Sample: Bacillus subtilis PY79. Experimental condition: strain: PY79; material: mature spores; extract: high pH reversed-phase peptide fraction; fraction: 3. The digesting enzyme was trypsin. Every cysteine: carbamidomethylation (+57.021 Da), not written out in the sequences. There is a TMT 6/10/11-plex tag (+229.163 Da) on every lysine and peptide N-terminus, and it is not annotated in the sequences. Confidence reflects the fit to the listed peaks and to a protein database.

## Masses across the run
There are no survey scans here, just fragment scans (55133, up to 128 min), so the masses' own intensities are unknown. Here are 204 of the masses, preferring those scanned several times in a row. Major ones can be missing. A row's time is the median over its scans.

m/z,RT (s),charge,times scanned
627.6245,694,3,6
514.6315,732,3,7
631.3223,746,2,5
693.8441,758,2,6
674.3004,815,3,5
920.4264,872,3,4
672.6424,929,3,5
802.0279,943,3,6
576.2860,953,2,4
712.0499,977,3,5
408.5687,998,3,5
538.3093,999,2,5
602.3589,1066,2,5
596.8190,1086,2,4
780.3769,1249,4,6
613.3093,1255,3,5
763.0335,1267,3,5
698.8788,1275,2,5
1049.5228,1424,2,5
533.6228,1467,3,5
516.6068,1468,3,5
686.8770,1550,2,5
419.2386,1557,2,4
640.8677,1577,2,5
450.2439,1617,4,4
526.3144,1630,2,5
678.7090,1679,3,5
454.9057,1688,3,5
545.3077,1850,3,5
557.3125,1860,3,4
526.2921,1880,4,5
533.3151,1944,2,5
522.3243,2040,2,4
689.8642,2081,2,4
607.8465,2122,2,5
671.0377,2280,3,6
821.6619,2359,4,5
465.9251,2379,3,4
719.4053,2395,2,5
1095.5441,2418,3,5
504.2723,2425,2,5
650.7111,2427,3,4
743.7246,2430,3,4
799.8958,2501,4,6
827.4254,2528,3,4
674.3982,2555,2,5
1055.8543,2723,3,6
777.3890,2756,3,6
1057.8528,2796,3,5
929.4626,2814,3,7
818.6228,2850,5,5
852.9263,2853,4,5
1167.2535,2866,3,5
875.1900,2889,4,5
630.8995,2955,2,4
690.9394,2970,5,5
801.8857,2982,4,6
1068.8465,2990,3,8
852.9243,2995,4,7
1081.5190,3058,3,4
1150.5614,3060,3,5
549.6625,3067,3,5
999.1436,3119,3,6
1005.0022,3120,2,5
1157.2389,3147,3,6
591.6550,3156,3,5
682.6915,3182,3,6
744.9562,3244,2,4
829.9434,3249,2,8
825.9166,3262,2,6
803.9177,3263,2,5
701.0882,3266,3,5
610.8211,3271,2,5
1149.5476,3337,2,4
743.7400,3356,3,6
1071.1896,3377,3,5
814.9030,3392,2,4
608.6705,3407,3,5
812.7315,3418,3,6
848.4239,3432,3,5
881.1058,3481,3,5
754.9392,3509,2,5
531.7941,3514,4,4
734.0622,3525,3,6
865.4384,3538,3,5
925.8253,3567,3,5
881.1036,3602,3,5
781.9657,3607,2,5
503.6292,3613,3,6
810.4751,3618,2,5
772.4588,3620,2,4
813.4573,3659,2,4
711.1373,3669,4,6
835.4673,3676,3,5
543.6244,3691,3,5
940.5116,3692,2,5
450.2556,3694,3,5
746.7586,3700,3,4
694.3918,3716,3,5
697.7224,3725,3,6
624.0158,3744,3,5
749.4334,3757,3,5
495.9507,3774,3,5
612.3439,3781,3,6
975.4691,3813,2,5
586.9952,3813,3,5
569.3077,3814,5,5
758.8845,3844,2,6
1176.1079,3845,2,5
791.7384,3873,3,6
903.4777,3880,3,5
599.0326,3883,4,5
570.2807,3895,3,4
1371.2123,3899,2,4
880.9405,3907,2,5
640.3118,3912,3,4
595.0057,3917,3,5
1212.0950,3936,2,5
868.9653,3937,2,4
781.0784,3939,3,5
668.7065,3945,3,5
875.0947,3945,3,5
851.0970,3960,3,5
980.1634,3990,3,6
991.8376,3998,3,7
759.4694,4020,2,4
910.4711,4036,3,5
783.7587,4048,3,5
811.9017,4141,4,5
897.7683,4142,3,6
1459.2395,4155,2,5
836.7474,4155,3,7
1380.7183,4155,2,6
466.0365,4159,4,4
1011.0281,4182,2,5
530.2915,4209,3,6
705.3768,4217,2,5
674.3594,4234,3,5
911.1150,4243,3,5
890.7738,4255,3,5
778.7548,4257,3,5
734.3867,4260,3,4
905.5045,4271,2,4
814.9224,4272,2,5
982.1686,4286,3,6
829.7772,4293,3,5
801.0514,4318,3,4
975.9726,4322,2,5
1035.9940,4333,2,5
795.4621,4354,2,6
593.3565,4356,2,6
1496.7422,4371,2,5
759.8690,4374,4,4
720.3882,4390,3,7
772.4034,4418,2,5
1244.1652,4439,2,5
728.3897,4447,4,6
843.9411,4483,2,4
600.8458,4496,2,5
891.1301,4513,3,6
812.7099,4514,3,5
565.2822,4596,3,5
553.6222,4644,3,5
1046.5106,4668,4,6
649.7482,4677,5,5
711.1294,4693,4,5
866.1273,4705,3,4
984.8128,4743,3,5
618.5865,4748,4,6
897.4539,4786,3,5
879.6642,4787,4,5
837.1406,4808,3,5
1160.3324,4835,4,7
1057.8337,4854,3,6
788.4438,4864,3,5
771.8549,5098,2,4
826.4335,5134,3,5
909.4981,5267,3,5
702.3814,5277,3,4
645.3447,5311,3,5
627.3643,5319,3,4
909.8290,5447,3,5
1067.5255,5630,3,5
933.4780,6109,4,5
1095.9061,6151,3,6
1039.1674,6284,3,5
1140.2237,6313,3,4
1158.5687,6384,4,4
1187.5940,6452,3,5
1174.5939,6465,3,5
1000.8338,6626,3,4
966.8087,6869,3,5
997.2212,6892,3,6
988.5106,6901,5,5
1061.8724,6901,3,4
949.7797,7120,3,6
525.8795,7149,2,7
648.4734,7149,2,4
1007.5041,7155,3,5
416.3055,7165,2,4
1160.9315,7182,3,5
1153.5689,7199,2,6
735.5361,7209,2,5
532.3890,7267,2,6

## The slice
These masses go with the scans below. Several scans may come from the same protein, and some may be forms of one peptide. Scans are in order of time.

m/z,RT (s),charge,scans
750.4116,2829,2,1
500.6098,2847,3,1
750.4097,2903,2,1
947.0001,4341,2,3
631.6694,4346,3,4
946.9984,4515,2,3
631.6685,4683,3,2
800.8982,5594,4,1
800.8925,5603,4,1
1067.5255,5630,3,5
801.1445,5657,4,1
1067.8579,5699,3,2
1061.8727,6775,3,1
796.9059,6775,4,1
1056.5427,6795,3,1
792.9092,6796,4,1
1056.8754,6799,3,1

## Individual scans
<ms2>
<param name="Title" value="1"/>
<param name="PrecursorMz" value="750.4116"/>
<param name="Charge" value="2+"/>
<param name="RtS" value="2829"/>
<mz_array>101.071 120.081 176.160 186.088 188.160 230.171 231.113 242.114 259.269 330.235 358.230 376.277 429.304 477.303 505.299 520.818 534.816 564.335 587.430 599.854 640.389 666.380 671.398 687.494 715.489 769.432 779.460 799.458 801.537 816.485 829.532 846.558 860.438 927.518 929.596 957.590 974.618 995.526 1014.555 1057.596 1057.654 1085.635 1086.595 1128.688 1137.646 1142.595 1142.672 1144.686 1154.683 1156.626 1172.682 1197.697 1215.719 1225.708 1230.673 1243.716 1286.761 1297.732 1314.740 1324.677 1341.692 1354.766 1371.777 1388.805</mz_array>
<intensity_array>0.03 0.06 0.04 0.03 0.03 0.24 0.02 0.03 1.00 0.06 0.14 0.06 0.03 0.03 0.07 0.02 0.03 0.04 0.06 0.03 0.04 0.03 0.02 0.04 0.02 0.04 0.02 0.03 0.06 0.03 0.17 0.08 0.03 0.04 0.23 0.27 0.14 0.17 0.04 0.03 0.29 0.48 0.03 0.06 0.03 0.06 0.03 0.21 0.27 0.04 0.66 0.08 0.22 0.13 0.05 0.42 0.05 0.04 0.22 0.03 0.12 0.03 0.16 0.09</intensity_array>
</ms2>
Possible peptides:
- QFPEEYTK (highly likely)
Protein: Global transcriptional regulator CodY (codY, P39779)
Peak labels: 230.171 intact tag; 995.526 y6; 358.230 b1; 505.299 b2; 330.235 a1; 376.277 y1; 1142.595 y7; 120.081 imm F; 640.389 y3; 769.432 y4; 860.438 b5; 101.071 imm Q; 477.303 a2

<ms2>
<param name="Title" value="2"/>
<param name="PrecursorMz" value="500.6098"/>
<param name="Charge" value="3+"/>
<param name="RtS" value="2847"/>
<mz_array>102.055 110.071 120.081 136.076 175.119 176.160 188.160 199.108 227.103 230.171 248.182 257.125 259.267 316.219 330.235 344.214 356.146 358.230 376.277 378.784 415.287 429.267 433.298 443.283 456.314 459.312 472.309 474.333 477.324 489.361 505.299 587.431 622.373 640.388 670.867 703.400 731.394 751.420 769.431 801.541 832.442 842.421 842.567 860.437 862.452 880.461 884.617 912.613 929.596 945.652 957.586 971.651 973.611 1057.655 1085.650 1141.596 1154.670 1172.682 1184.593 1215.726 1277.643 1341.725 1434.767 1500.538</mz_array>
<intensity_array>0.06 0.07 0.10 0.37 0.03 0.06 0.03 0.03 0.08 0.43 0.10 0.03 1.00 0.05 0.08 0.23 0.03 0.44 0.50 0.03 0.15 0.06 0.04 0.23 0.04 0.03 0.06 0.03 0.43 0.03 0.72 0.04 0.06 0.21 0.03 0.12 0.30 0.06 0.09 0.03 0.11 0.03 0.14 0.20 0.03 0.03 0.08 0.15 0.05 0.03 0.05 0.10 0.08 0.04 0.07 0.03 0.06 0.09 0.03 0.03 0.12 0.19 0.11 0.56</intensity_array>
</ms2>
The same neutral mass as scan 1, at another charge and at about the same time. Recurring here: that scan's b1, b2, b5, y1, y3 and y4.
Possible peptides:
- QFPEEYTK (almost certain)
Protein: Global transcriptional regulator CodY (codY, P39779)
Peak labels: 505.299 b2; 376.277 y1; 358.230 b1; 477.324 y2; 230.171 intact tag; 136.076 imm Y; 731.394 b4; 640.388 y3; 860.437 b5; 703.400 a4; 832.442 a5; 120.081 imm F; 769.431 y4; 330.235 a1; 227.103 int. PE; 751.420 y4-H2O; 622.373 y3-H2O; 102.055 imm E; 199.108 int. PE-CO; 880.461 y5-H2O; 459.312 y2-H2O; 842.421 b5-H2O; 356.146 int. PEE

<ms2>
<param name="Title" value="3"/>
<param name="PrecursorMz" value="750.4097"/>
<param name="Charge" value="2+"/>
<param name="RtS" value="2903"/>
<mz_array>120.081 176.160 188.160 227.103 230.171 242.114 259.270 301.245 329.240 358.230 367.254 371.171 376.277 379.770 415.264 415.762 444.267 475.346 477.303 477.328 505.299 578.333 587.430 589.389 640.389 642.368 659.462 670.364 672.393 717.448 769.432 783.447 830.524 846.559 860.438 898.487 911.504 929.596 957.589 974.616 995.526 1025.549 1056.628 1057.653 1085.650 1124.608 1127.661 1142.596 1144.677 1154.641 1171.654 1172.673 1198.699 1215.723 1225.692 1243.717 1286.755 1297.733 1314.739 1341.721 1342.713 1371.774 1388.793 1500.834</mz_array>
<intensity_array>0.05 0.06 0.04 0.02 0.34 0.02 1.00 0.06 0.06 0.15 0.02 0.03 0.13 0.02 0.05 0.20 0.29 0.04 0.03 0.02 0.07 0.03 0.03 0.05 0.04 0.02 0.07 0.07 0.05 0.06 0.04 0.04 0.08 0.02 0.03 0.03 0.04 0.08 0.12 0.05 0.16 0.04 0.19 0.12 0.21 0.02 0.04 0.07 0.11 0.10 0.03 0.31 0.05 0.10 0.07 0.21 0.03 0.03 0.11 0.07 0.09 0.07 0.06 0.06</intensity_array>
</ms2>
The same neutral mass as scan 2, in a different charge state. Shared peaks include scan 2's b1, b2, b5, y1, y2, y3 and y4.
Possible peptides:
- QFPEEYTK (highly likely)
Protein: Global transcriptional regulator CodY (codY, P39779)
Peak labels: 230.171 intact tag; 995.526 y6; 358.230 b1; 376.277 y1; 505.299 b2; 1142.596 y7; 120.081 imm F; 640.389 y3; 769.432 y4; 860.438 b5; 477.303 a2; 477.328 y2

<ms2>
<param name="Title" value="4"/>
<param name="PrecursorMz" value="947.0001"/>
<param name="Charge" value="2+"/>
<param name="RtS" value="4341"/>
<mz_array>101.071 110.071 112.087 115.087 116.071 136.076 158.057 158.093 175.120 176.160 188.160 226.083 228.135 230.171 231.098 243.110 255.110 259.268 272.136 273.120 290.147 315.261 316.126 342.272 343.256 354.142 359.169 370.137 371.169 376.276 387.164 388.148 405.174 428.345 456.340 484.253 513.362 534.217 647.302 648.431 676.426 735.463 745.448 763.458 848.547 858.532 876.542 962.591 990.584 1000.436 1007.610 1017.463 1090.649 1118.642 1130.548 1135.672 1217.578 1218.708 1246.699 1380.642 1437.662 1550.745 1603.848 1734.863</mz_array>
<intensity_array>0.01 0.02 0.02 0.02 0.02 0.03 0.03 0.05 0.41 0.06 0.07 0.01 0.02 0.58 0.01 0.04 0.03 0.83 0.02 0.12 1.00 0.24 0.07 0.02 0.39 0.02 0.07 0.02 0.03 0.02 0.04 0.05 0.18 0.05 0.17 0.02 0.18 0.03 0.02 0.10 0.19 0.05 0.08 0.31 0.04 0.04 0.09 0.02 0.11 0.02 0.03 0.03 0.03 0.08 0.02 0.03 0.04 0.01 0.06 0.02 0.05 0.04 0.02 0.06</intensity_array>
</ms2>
Possible peptides:
- LLGYSINQQIEN(+0.98)DR (almost certain)
Protein: Global transcriptional regulator CodY (codY, P39779)
Peak labels: 290.147 y2; 230.171 intact tag; 175.120 y1; 343.256 b1; 763.458 b5; 315.261 a1; 676.426 b4; 513.362 b3; 405.174 y3; 456.340 b2; 273.120 y2-NH3; 990.584 b7; 648.431 a4; 876.542 b6; 1118.642 b8; 745.448 b5-H2O; 1246.699 b9; 735.463 a5; 1437.662 y12; 158.093 y1-NH3; 388.148 y3-NH3; 428.345 a2; 387.164 y3-H2O; 858.532 b6-H2O; 1550.745 y13; 848.547 a6; 243.110 int. NQ; 1217.578 y10; 371.169 int. NQQ; 136.076 imm Y; 1090.649 a8; 534.217 y4; 1017.463 y8; 1603.848 b12; 112.087 imm R-NH3; 228.135 int. IN; 272.136 y2-H2O; 647.302 y5; 962.591 a7; 484.253 int. INQQ; 1380.642 y11; 1130.548 y9; 1000.436 y8-NH3; 101.071 imm Q; 1218.708 a9

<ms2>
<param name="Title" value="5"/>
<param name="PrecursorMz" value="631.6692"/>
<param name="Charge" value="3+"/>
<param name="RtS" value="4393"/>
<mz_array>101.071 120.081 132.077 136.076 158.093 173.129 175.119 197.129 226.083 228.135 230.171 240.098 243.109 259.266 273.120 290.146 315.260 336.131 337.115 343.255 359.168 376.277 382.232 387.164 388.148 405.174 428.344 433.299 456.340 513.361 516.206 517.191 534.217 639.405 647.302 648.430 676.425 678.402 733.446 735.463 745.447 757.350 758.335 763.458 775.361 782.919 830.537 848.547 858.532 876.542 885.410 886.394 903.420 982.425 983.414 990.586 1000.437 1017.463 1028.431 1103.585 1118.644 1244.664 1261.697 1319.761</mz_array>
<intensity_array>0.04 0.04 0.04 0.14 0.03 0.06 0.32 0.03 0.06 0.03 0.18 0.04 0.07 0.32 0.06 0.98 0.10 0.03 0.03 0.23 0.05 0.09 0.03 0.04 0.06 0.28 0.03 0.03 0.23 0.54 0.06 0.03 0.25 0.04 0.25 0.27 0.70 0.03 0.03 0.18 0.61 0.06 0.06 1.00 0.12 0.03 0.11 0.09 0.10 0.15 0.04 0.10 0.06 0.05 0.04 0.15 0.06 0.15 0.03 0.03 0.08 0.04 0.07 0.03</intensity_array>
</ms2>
The same neutral mass as scan 4, in a different charge state. Shared peaks include that scan's b7, b8, y1, y2, y3, y4, y5 and y8.
Possible peptides:
- LLGYSINQQIEN(+0.98)DR (almost certain)
Protein: Global transcriptional regulator CodY (codY, P39779)
Peak labels: 763.458 b5; 290.146 y2; 676.425 b4; 745.447 b5-H2O; 513.361 b3; 175.119 y1; 405.174 y3; 648.430 a4; 534.217 y4; 647.302 y5; 343.255 b1; 456.340 b2; 735.463 a5; 230.171 intact tag; 990.586 b7; 1017.463 y8; 876.542 b6; 136.076 imm Y; 775.361 y6; 315.260 a1; 886.394 y7-NH3; 858.532 b6-H2O; 848.547 a6; 1118.644 b8; 243.109 int. NQ; 1000.437 y8-NH3; 516.206 y4-H2O; 758.335 y6-NH3; 903.420 y7; 388.148 y3-NH3; 757.350 y6-H2O; 273.120 y2-NH3; 387.164 y3-H2O; 885.410 y7-H2O; 101.071 imm Q; 158.093 y1-NH3; 228.135 int. IN; 517.191 y4-NH3; 428.344 a2

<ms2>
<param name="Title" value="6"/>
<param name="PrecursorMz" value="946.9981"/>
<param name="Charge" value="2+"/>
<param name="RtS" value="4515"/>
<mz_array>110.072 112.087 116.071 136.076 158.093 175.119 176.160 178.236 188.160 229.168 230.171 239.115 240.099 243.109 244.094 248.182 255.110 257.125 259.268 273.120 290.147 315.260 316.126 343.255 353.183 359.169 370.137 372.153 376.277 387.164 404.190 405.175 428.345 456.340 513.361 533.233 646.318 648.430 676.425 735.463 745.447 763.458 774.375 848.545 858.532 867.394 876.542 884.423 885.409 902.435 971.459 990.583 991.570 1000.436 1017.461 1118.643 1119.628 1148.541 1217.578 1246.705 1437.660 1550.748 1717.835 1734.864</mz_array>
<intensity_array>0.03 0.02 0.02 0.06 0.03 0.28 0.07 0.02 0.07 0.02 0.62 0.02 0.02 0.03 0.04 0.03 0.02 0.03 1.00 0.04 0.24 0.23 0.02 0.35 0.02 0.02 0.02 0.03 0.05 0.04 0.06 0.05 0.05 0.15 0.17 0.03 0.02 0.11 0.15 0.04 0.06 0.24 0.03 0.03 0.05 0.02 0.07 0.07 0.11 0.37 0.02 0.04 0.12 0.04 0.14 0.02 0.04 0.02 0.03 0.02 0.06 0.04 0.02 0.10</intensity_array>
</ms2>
The same precursor as scan 4, but 3 min later. A modification may sit on another residue here, which would move the fragments between the two sites. The peaks in common include scan 4's b5, b6, y1, y2, y8, y10, y12 and y13.
Possible peptides:
- LLGYSIN(+0.98)QQIENDR (almost certain)
Protein: Global transcriptional regulator CodY (codY, P39779)
Peak labels: 230.171 intact tag; 902.435 y7; 343.255 b1; 175.119 y1; 763.458 b5; 290.147 y2; 315.260 a1; 513.361 b3; 676.425 b4; 456.340 b2; 1017.461 y8; 991.570 b7; 885.409 y7-NH3; 648.430 a4; 876.542 b6; 884.423 y7-H2O; 1437.660 y12; 404.190 y3; 745.447 b5-H2O; 136.076 imm Y; 428.345 a2; 858.532 b6-H2O; 387.164 y3-NH3; 273.120 y2-NH3; 244.094 int. N(+0.98)Q; 1000.436 y8-NH3; 735.463 a5; 1119.628 b8; 1550.748 y13; 158.093 y1-NH3; 848.545 a6; 1217.578 y10; 257.125 int. QQ; 533.233 y4; 372.153 int. N(+0.98)QQ; 774.375 y6; 646.318 y5; 112.087 imm R-NH3

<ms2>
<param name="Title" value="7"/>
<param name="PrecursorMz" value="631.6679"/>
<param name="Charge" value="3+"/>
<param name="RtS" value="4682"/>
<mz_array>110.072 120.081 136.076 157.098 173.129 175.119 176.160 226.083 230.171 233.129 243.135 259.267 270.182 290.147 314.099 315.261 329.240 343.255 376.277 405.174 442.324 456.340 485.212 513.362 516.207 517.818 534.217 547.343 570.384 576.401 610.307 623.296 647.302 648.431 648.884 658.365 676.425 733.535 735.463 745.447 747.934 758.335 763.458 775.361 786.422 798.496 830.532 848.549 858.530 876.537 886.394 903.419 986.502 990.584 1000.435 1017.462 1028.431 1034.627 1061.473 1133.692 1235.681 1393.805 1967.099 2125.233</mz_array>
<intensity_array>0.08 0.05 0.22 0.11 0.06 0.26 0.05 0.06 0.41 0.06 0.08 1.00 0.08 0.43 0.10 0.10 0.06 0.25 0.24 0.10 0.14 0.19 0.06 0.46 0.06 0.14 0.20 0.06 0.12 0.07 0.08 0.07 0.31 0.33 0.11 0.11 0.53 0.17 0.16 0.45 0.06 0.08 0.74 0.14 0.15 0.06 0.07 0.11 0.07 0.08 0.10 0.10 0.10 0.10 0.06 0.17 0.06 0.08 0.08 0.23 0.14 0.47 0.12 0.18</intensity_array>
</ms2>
The same neutral mass as scan 6, in a different charge state, but 3 min later. A modification may sit on another residue here, which would move the fragments between the two sites. Recurring here: that scan's b2, b3, b4, b5, b6, y1, y2 and y8.
Possible peptides:
- LLGYSINQQIEN(+0.98)DR (almost certain)
Protein: Global transcriptional regulator CodY (codY, P39779)
Peak labels: 763.458 b5; 676.425 b4; 513.362 b3; 745.447 b5-H2O; 290.147 y2; 230.171 intact tag; 648.431 a4; 647.302 y5; 175.119 y1; 343.255 b1; 136.076 imm Y; 534.217 y4; 456.340 b2; 1017.462 y8; 735.463 a5; 775.361 y6; 848.549 a6; 405.174 y3; 903.419 y7; 315.261 a1; 990.584 b7; 886.394 y7-NH3; 758.335 y6-NH3; 243.135 int. IE; 876.537 b6; 858.530 b6-H2O; 1000.435 y8-NH3; 516.207 y4-H2O

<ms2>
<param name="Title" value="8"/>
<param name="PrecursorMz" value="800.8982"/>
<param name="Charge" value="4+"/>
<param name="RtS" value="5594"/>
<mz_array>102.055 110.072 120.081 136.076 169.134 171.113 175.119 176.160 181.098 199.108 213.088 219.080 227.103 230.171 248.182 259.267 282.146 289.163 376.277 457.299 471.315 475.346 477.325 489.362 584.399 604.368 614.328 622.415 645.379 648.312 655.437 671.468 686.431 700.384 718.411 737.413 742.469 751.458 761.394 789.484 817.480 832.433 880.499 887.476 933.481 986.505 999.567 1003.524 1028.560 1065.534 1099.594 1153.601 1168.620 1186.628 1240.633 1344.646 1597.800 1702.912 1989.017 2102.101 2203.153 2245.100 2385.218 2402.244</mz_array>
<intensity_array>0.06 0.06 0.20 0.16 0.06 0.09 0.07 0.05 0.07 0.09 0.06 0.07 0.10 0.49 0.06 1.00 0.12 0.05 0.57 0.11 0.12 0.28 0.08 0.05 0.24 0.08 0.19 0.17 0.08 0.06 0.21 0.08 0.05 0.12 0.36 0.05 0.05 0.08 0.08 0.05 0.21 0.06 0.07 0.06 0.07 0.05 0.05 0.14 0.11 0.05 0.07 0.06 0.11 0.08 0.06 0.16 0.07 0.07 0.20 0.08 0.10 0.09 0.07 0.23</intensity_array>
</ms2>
Possible peptides:
- NLFNVPETSSNLDINSEYTAFPVENR at M+1 (more likely than not)
- NLFNVPETSSNLDIN(+0.98)SEYTAFPVENR (less likely)
- NLFNVPETSSN(+0.98)LDINSEYTAFPVENR (less likely)
Deamidation and a 13C precursor both add about 1 Da.
Protein: Global transcriptional regulator CodY (codY, P39779)
Peak labels, assuming the first: 230.171 intact tag; 718.411 b4; 817.480 b5; 120.081 imm F; 614.328 y5; 136.076 imm Y; 457.299 b2; 604.368 b3; 761.394 y6; 175.119 y1; 933.481 y8; 832.433 y7; 102.055 imm E; 789.484 a5; 289.163 y2

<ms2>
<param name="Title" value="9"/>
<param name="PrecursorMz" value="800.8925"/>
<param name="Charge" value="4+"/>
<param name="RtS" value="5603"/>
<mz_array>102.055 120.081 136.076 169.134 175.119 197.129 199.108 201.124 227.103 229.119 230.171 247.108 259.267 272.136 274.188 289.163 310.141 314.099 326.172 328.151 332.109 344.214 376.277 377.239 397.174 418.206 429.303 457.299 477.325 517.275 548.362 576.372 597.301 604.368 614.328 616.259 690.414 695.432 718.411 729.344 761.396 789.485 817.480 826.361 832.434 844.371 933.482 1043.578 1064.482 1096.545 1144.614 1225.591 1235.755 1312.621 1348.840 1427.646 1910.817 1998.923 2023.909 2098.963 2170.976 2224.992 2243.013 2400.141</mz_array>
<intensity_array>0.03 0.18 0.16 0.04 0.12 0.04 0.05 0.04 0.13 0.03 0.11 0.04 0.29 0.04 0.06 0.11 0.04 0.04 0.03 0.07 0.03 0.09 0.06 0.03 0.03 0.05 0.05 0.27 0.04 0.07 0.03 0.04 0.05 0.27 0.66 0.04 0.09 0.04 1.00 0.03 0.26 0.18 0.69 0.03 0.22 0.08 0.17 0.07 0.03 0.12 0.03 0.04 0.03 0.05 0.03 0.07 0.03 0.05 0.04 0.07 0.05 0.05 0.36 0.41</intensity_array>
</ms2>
Possible peptides:
- NLFNVPETSSNLDIN(+0.98)SEYTAFPVENR (more likely than not)
- NLFNVPETSSN(+0.98)LDINSEYTAFPVENR (less likely)
Protein: Global transcriptional regulator CodY (codY, P39779)
Peak labels, assuming the first: 718.411 b4; 817.480 b5; 614.328 y5; 457.299 b2; 604.368 b3; 761.396 y6; 832.434 y7; 120.081 imm F; 789.485 a5; 933.482 y8; 136.076 imm Y; 227.103 int. PE; 175.119 y1; 1096.545 y9; 289.163 y2; 230.171 intact tag; 344.214 b1; 690.414 a4; 328.151 int. PET; 1427.646 y12; 517.275 y4; 1043.578 b7; 429.303 a2; 418.206 y3; 1312.621 y11; 199.108 int. PE-CO; 597.301 y5-NH3; 1225.591 y10; 310.141 int. PET-H2O; 314.099 int. N(+0.98)SE-H2O; 201.124 int. LD-CO; 169.134 int. VP-CO; 576.372 a3; 197.129 int. VP; 616.259 int. PETSSN; 272.136 y2-NH3; 1144.614 b8; 326.172 int. VPE; 229.119 int. LD; 332.109 int. N(+0.98)SE; 102.055 imm E

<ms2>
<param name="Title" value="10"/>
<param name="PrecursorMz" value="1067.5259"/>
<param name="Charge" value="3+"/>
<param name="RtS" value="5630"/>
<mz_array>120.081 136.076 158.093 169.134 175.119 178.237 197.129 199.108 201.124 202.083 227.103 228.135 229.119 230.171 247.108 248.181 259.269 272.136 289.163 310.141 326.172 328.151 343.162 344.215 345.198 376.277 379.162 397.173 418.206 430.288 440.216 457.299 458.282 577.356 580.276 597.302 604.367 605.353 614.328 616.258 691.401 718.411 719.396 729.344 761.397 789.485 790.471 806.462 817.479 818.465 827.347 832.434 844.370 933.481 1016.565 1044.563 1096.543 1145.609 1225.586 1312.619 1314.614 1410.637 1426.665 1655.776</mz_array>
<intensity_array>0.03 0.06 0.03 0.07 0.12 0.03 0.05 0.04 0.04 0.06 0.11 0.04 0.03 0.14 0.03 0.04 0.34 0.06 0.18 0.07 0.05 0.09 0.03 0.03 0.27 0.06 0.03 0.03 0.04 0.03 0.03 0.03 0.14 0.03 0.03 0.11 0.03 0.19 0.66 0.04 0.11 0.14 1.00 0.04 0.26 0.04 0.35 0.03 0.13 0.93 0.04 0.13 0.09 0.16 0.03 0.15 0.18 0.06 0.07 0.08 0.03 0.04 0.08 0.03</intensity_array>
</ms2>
Possible peptides:
- N(+0.98)LFNVPETSSNLDINSEYTAFPVENR (highly likely)
Protein: Global transcriptional regulator CodY (codY, P39779)
Peak labels: 719.396 b4; 818.465 b5; 614.328 y5; 790.471 a5; 345.198 b1; 761.397 y6; 605.353 b3; 289.163 y2; 1096.543 y9; 933.481 y8; 1044.563 b7; 458.282 b2; 230.171 intact tag; 832.434 y7; 175.119 y1; 691.401 a4; 227.103 int. PE; 597.302 y5-NH3; 328.151 int. PET; 1426.665 y12; 1312.619 y11; 169.134 int. VP-CO; 1225.586 y10; 310.141 int. PET-H2O; 202.083 int. SN; 272.136 y2-NH3; 136.076 imm Y; 1145.609 b8; 197.129 int. VP; 326.172 int. VPE; 201.124 int. LD-CO; 616.258 int. PETSSN; 199.108 int. PE-CO; 418.206 y3; 228.135 int. NL; 577.356 a3; 343.162 int. NLD; 158.093 y1-NH3; 120.081 imm F; 1016.565 a7; 229.119 int. LD; 430.288 a2; 440.216 int. NVPE

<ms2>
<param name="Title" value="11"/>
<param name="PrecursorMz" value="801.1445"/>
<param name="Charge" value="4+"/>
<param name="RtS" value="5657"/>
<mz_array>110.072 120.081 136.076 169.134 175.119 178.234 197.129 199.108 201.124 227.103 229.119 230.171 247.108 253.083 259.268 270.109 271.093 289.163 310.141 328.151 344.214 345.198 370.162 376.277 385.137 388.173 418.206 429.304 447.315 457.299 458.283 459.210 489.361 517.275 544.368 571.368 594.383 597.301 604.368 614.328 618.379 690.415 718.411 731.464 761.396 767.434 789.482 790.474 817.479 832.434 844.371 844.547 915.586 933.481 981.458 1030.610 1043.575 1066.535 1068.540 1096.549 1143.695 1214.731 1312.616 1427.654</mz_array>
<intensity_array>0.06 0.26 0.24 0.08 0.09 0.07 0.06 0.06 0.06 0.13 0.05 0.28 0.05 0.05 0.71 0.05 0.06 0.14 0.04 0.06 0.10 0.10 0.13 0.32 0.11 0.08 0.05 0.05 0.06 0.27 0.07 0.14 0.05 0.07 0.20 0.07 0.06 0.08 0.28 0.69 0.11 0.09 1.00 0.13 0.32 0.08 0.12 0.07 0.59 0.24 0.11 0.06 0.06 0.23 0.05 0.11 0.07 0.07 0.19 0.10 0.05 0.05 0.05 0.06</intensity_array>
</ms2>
Possible peptides:
- NLFNVPETSSNLDIN(+0.98)SEYTAFPVENR at M+1 (more likely than not)
- NLFNVPETSSN(+0.98)LDINSEYTAFPVENR at M+1 (less likely)
- NLFNVPETSSN(+0.98)LDIN(+0.98)SEYTAFPVENR (less likely)
Deamidation and a 13C precursor both add about 1 Da.
Protein: Global transcriptional regulator CodY (codY, P39779)
Peak labels, assuming the first: 718.411 b4; 614.328 y5; 817.479 b5; 761.396 y6; 230.171 intact tag; 604.368 b3; 457.299 b2; 120.081 imm F; 136.076 imm Y; 832.434 y7; 933.481 y8; 289.163 y2; 227.103 int. PE; 789.482 a5; 1096.549 y9; 344.214 b1; 175.119 y1; 690.415 a4; 597.301 y5-NH3; 169.134 int. VP-CO; 517.275 y4; 1043.575 b7; 328.151 int. PET; 199.108 int. PE-CO; 201.124 int. LD-CO; 197.129 int. VP; 1427.654 y12; 229.119 int. LD; 1312.616 y11; 418.206 y3; 429.304 a2; 310.141 int. PET-H2O

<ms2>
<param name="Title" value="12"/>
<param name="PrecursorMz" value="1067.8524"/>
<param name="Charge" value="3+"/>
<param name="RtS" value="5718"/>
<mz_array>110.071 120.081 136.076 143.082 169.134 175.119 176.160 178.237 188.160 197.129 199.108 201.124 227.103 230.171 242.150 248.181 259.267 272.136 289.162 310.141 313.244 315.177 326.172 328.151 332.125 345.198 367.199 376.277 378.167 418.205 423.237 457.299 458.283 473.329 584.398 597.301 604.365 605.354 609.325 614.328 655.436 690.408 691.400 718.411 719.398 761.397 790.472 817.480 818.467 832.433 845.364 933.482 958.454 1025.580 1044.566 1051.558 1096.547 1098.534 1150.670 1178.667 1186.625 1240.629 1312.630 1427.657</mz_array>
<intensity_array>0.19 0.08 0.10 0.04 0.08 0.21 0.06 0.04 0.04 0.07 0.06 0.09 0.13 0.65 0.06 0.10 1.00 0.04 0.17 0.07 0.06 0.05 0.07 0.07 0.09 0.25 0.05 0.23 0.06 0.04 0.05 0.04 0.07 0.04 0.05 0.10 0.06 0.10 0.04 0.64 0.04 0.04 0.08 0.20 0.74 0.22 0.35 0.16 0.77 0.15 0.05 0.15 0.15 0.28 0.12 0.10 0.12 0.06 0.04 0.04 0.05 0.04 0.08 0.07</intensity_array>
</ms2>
Against scan 10, this peptide measures about 0.98 Da heavier. Shared peaks include that scan's y2, y3, y5, y6, y7, y8, y9 and y11. Moved by the same mass: that scan's y12 to 1427.657.
Possible peptides:
- N(+0.98)LFNVPETSSNLDIN(+0.98)SEYTAFPVENR (more likely than not)
- N(+0.98)LFNVPETSSN(+0.98)LDINSEYTAFPVENR (less likely)
Too few site-determining ions to place the modification firmly.
Protein: Global transcriptional regulator CodY (codY, P39779)
Peak labels, assuming the first: 818.467 b5; 719.398 b4; 230.171 intact tag; 614.328 y5; 790.472 a5; 345.198 b1; 761.397 y6; 175.119 y1; 289.162 y2; 933.482 y8; 832.433 y7; 227.103 int. PE; 1044.566 b7; 1096.547 y9; 136.076 imm Y; 597.301 y5-NH3; 605.354 b3; 691.400 a4; 120.081 imm F; 169.134 int. VP-CO; 1312.630 y11; 1427.657 y12; 458.283 b2; 326.172 int. VPE; 310.141 int. PET-H2O; 197.129 int. VP; 328.151 int. PET; 199.108 int. PE-CO; 418.205 y3; 272.136 y2-NH3

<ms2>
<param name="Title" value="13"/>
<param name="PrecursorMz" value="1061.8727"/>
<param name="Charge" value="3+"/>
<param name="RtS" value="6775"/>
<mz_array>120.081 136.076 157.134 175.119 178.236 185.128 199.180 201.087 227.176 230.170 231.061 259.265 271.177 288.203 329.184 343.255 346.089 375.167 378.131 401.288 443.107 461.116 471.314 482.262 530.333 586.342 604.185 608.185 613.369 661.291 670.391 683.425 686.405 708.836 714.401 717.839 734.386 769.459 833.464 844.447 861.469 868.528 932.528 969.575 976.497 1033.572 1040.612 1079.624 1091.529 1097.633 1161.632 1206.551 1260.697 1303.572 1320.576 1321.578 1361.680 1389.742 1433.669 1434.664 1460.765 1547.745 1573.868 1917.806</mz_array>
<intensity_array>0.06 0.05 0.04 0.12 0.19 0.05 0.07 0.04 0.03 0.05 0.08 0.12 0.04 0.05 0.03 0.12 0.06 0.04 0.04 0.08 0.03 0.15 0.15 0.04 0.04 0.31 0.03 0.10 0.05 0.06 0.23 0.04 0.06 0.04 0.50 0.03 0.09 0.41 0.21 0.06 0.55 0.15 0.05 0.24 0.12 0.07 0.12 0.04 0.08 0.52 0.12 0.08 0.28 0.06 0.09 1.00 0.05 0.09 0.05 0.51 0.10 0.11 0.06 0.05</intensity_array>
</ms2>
Possible peptides:
- LQDQFNDDDLILAEYGATVVGM(+15.99)EILR (almost certain)
Protein: Global transcriptional regulator CodY (codY, P39779)
Peak labels: 861.469 b5; 1097.633 y11-CH4SO; 714.401 b4; 769.459 y7-CH4SO; 586.342 b3; 1260.697 y12-CH4SO; 969.575 y9-CH4SO; 670.391 y6-CH4SO; 833.464 y7; 868.528 y8-CH4SO; 471.314 b2; 175.119 y1; 1040.612 y10-CH4SO; 1161.632 y11; 343.255 b1; 1389.742 y13-CH4SO; 734.386 y6; 401.288 y3; 1033.572 y9; 1303.572 b9-NH3; 120.081 imm F; 844.447 b5-NH3; 346.089 int. DDD; 1573.868 y15-CH4SO; 686.405 a4; 136.076 imm Y; 230.170 intact tag; 1433.669 b10; 613.369 y5-CH4SO; 288.203 y2; 932.528 y8; 530.333 y4; 271.177 y2-NH3; 329.184 int. GATV

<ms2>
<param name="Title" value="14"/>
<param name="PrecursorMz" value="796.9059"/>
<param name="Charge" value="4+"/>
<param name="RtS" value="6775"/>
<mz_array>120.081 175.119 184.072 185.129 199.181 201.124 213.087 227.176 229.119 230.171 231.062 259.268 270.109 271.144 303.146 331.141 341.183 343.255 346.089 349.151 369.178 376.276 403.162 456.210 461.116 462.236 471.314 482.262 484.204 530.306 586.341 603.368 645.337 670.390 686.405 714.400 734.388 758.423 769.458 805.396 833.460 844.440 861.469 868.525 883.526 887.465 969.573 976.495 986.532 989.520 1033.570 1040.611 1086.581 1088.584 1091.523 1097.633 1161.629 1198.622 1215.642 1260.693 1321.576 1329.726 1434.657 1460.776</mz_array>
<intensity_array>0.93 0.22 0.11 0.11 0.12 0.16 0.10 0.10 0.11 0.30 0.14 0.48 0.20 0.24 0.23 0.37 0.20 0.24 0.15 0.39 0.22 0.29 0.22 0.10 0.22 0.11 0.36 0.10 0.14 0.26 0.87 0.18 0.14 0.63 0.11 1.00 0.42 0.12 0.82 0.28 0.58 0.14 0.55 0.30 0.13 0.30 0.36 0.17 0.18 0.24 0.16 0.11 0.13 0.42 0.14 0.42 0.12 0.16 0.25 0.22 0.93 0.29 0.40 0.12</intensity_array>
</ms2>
Relative to scan 13, the neutral mass is about 1.00 Da heavier. Recurring here: scan 13's b3, b4, b5, y1, y6, y7, y9 and y11. Shifted by that mass: scan 13's b10 to 1434.657.
Possible peptides:
- LQDQFN(+0.98)DDDLILAEYGATVVGM(+15.99)EILR (almost certain)
Protein: Global transcriptional regulator CodY (codY, P39779)
Peak labels: 714.400 b4; 1321.576 b9; 120.081 imm F; 586.341 b3; 769.458 y7-CH4SO; 670.390 y6-CH4SO; 833.460 y7; 861.469 b5; 1097.633 y11-CH4SO; 734.388 y6; 1434.657 b10; 471.314 b2; 969.573 y9-CH4SO; 230.171 intact tag; 868.525 y8-CH4SO; 343.255 b1; 175.119 y1; 461.116 int. N(+0.98)DDD; 1260.693 y12-CH4SO; 976.495 b6; 1033.570 y9; 201.124 int. TV; 346.089 int. N(+0.98)DD; 844.440 b5-NH3; 231.062 int. N(+0.98)D; 1091.523 b7; 199.181 int. LI-CO; 1161.629 y11; 1460.776 y14-CH4SO; 229.119 int. DL; 686.405 a4; 1040.611 y10-CH4SO; 185.129 int. LA; 227.176 int. LI

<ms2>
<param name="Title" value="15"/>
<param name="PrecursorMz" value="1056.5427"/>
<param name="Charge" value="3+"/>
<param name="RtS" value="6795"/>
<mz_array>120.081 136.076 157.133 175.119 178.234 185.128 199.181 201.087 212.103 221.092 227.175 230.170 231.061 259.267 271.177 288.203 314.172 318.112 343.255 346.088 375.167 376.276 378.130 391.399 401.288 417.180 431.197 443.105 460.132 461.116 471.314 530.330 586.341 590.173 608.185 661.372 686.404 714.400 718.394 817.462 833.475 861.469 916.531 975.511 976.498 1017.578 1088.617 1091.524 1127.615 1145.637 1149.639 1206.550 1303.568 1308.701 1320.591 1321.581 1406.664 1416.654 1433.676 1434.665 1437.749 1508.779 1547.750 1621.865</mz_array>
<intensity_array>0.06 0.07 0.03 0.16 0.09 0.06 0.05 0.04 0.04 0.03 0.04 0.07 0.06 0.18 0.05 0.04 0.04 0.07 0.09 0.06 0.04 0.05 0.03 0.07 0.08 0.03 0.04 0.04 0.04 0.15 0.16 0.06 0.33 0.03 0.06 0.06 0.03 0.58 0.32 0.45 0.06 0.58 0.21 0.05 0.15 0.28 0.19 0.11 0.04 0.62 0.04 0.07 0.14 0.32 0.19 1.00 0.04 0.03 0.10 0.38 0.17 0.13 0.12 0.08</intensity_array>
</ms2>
Relative to scan 13, this peptide measures about 15.99 Da lighter. Recurring here: that scan's b3, b4, b5, b10, y1, y2, y3 and y4. Moved by the same mass: that scan's y6 to 718.394, y7 to 817.462, y8 to 916.531, y9 to 1017.578, y11 to 1145.637.
Possible peptides:
- LQDQFNDDDLILAEYGATVVGMEILR (almost certain)
Protein: Global transcriptional regulator CodY (codY, P39779)
Peak labels: 1145.637 y11; 861.469 b5; 714.400 b4; 817.462 y7; 586.341 b3; 1308.701 y12; 718.394 y6; 1017.578 y9; 916.531 y8; 1320.591 b9; 1088.617 y10; 1437.749 y13; 175.119 y1; 471.314 b2; 1303.568 b9-NH3; 1508.779 y14; 1433.676 b10; 343.255 b1; 401.288 y3; 1621.865 y15; 136.076 imm Y; 318.112 int. GME; 230.170 intact tag; 833.475 a5; 661.372 y5; 346.088 int. DDD; 231.061 int. DD; 185.128 int. LA; 530.330 y4; 120.081 imm F; 975.511 b6; 199.181 int. LI-CO; 271.177 y2-NH3; 288.203 y2; 460.132 int. NDDD; 227.175 int. LI; 431.197 int. GMEI; 201.087 int. AE; 314.172 int. LAE; 157.133 int. LA-CO; 221.092 int. YG; 686.404 a4; 417.180 int. VGME; 1416.654 b10-NH3

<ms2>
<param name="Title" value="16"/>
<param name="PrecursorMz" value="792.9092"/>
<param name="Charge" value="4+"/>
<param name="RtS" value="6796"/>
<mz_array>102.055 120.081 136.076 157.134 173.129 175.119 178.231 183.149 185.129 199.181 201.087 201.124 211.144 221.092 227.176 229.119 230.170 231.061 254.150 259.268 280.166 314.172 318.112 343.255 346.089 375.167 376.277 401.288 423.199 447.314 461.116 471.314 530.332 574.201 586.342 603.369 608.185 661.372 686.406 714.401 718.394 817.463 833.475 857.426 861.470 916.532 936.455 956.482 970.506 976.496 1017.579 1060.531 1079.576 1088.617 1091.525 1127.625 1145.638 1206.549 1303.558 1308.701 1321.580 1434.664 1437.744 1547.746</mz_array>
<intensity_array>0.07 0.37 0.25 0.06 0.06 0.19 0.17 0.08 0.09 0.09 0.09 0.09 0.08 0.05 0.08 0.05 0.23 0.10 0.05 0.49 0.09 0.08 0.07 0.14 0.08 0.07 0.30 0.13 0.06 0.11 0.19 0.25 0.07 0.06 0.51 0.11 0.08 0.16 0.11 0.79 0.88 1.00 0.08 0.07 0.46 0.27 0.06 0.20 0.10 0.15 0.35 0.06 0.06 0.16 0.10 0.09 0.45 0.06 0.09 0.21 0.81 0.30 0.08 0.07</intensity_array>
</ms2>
Against scan 15, this peptide measures about 1.00 Da heavier. The peaks in common include that scan's y6, y7, y8, y9, y10, y11, y12 and y13. Moved by the same mass: that scan's b6 to 976.496, b9 to 1321.580, b10 to 1434.664.
Possible peptides:
- LQDQFN(+0.98)DDDLILAEYGATVVGMEILR (almost certain)
Protein: Global transcriptional regulator CodY (codY, P39779)
Peak labels: 817.463 y7; 718.394 y6; 1321.580 b9; 714.401 b4; 586.342 b3; 861.470 b5; 1145.638 y11; 120.081 imm F; 1017.579 y9; 1434.664 b10; 916.532 y8; 471.314 b2; 136.076 imm Y; 230.170 intact tag; 1308.701 y12; 461.116 int. N(+0.98)DDD; 175.119 y1; 661.372 y5; 1088.617 y10; 976.496 b6; 343.255 b1; 401.288 y3; 686.406 a4; 1091.525 b7; 231.061 int. N(+0.98)D; 1303.558 b9-H2O; 185.129 int. LA; 201.124 int. TV; 1127.625 y11-H2O; 199.181 int. LI-CO; 201.087 int. AE; 1437.744 y13; 346.089 int. N(+0.98)DD; 227.176 int. LI; 314.172 int. LAE; 833.475 a5; 530.332 y4; 318.112 int. GME; 102.055 imm E; 1547.746 b11; 173.129 int. TV-CO; 1206.549 b8; 157.134 int. LA-CO; 229.119 int. DL; 221.092 int. YG

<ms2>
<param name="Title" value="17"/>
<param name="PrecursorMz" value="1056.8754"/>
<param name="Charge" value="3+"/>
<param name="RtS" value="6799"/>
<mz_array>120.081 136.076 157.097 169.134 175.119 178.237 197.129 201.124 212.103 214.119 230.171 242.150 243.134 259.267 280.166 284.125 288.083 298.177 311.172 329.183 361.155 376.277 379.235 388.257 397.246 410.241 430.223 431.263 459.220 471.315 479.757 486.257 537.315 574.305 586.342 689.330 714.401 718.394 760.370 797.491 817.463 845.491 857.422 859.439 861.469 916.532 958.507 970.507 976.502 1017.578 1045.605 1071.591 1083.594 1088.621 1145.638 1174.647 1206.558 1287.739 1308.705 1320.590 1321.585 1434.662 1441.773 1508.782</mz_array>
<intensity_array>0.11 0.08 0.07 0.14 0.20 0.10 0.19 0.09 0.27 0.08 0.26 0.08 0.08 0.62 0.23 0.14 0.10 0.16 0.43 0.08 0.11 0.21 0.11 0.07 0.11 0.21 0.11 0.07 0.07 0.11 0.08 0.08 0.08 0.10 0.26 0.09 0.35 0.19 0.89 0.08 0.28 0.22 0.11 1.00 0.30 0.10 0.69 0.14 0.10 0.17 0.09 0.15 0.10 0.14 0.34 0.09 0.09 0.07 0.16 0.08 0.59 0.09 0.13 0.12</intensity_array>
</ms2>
Same neutral mass as scan 16, in a different charge state and at about the same time. Shared peaks include scan 16's y1, y6, y7, y8, y9, y10, y11 and y12.
Possible peptides:
- LQDQFN(+0.98)DDDLILAEYGATVVGMEILR (almost certain)
Protein: Global transcriptional regulator CodY (codY, P39779)
Peak labels: 1321.585 b9; 714.401 b4; 1145.638 y11; 861.469 b5; 817.463 y7; 230.171 intact tag; 586.342 b3; 175.119 y1; 718.394 y6; 1017.578 y9; 1308.705 y12; 1071.591 y10-NH3; 1088.621 y10; 1508.782 y14; 120.081 imm F; 471.315 b2; 976.502 b6; 916.532 y8; 1434.662 b10; 1206.558 b8; 136.076 imm Y; 329.183 int. GATV

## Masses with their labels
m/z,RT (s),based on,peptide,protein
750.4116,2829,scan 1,QFPEEYTK,codY
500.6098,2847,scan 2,QFPEEYTK,codY
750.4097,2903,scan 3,QFPEEYTK,codY
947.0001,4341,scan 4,LLGYSINQQIEN(+0.98)DR,codY
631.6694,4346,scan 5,LLGYSINQQIEN(+0.98)DR,codY
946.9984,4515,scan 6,LLGYSIN(+0.98)QQIENDR,codY
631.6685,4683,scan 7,LLGYSINQQIEN(+0.98)DR,codY
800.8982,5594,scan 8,NLFNVPETSSNLDINSEYTAFPVENR at M+1 (uncertain),codY
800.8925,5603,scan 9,NLFNVPETSSNLDIN(+0.98)SEYTAFPVENR (uncertain),codY
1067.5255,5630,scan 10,N(+0.98)LFNVPETSSNLDINSEYTAFPVENR,codY
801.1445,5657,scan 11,NLFNVPETSSNLDIN(+0.98)SEYTAFPVENR at M+1 (uncertain),codY
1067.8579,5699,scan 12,N(+0.98)LFNVPETSSNLDIN(+0.98)SEYTAFPVENR (site uncertain),codY
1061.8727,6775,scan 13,LQDQFNDDDLILAEYGATVVGM(+15.99)EILR,codY
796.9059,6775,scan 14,LQDQFN(+0.98)DDDLILAEYGATVVGM(+15.99)EILR,codY
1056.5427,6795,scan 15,LQDQFNDDDLILAEYGATVVGMEILR,codY
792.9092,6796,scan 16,LQDQFN(+0.98)DDDLILAEYGATVVGMEILR,codY
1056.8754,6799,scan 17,LQDQFN(+0.98)DDDLILAEYGATVVGMEILR,codY

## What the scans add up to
- Scans 1, 2, 3, 4, 5, 6, 7, 8, 9, 10, 11, 12, 13, 14, 15, 16 and 17: 4 peptides of Global transcriptional regulator CodY (codY, P39779). These scans cover residues 48-61, 70-103 and 131-156 of its 259 residues.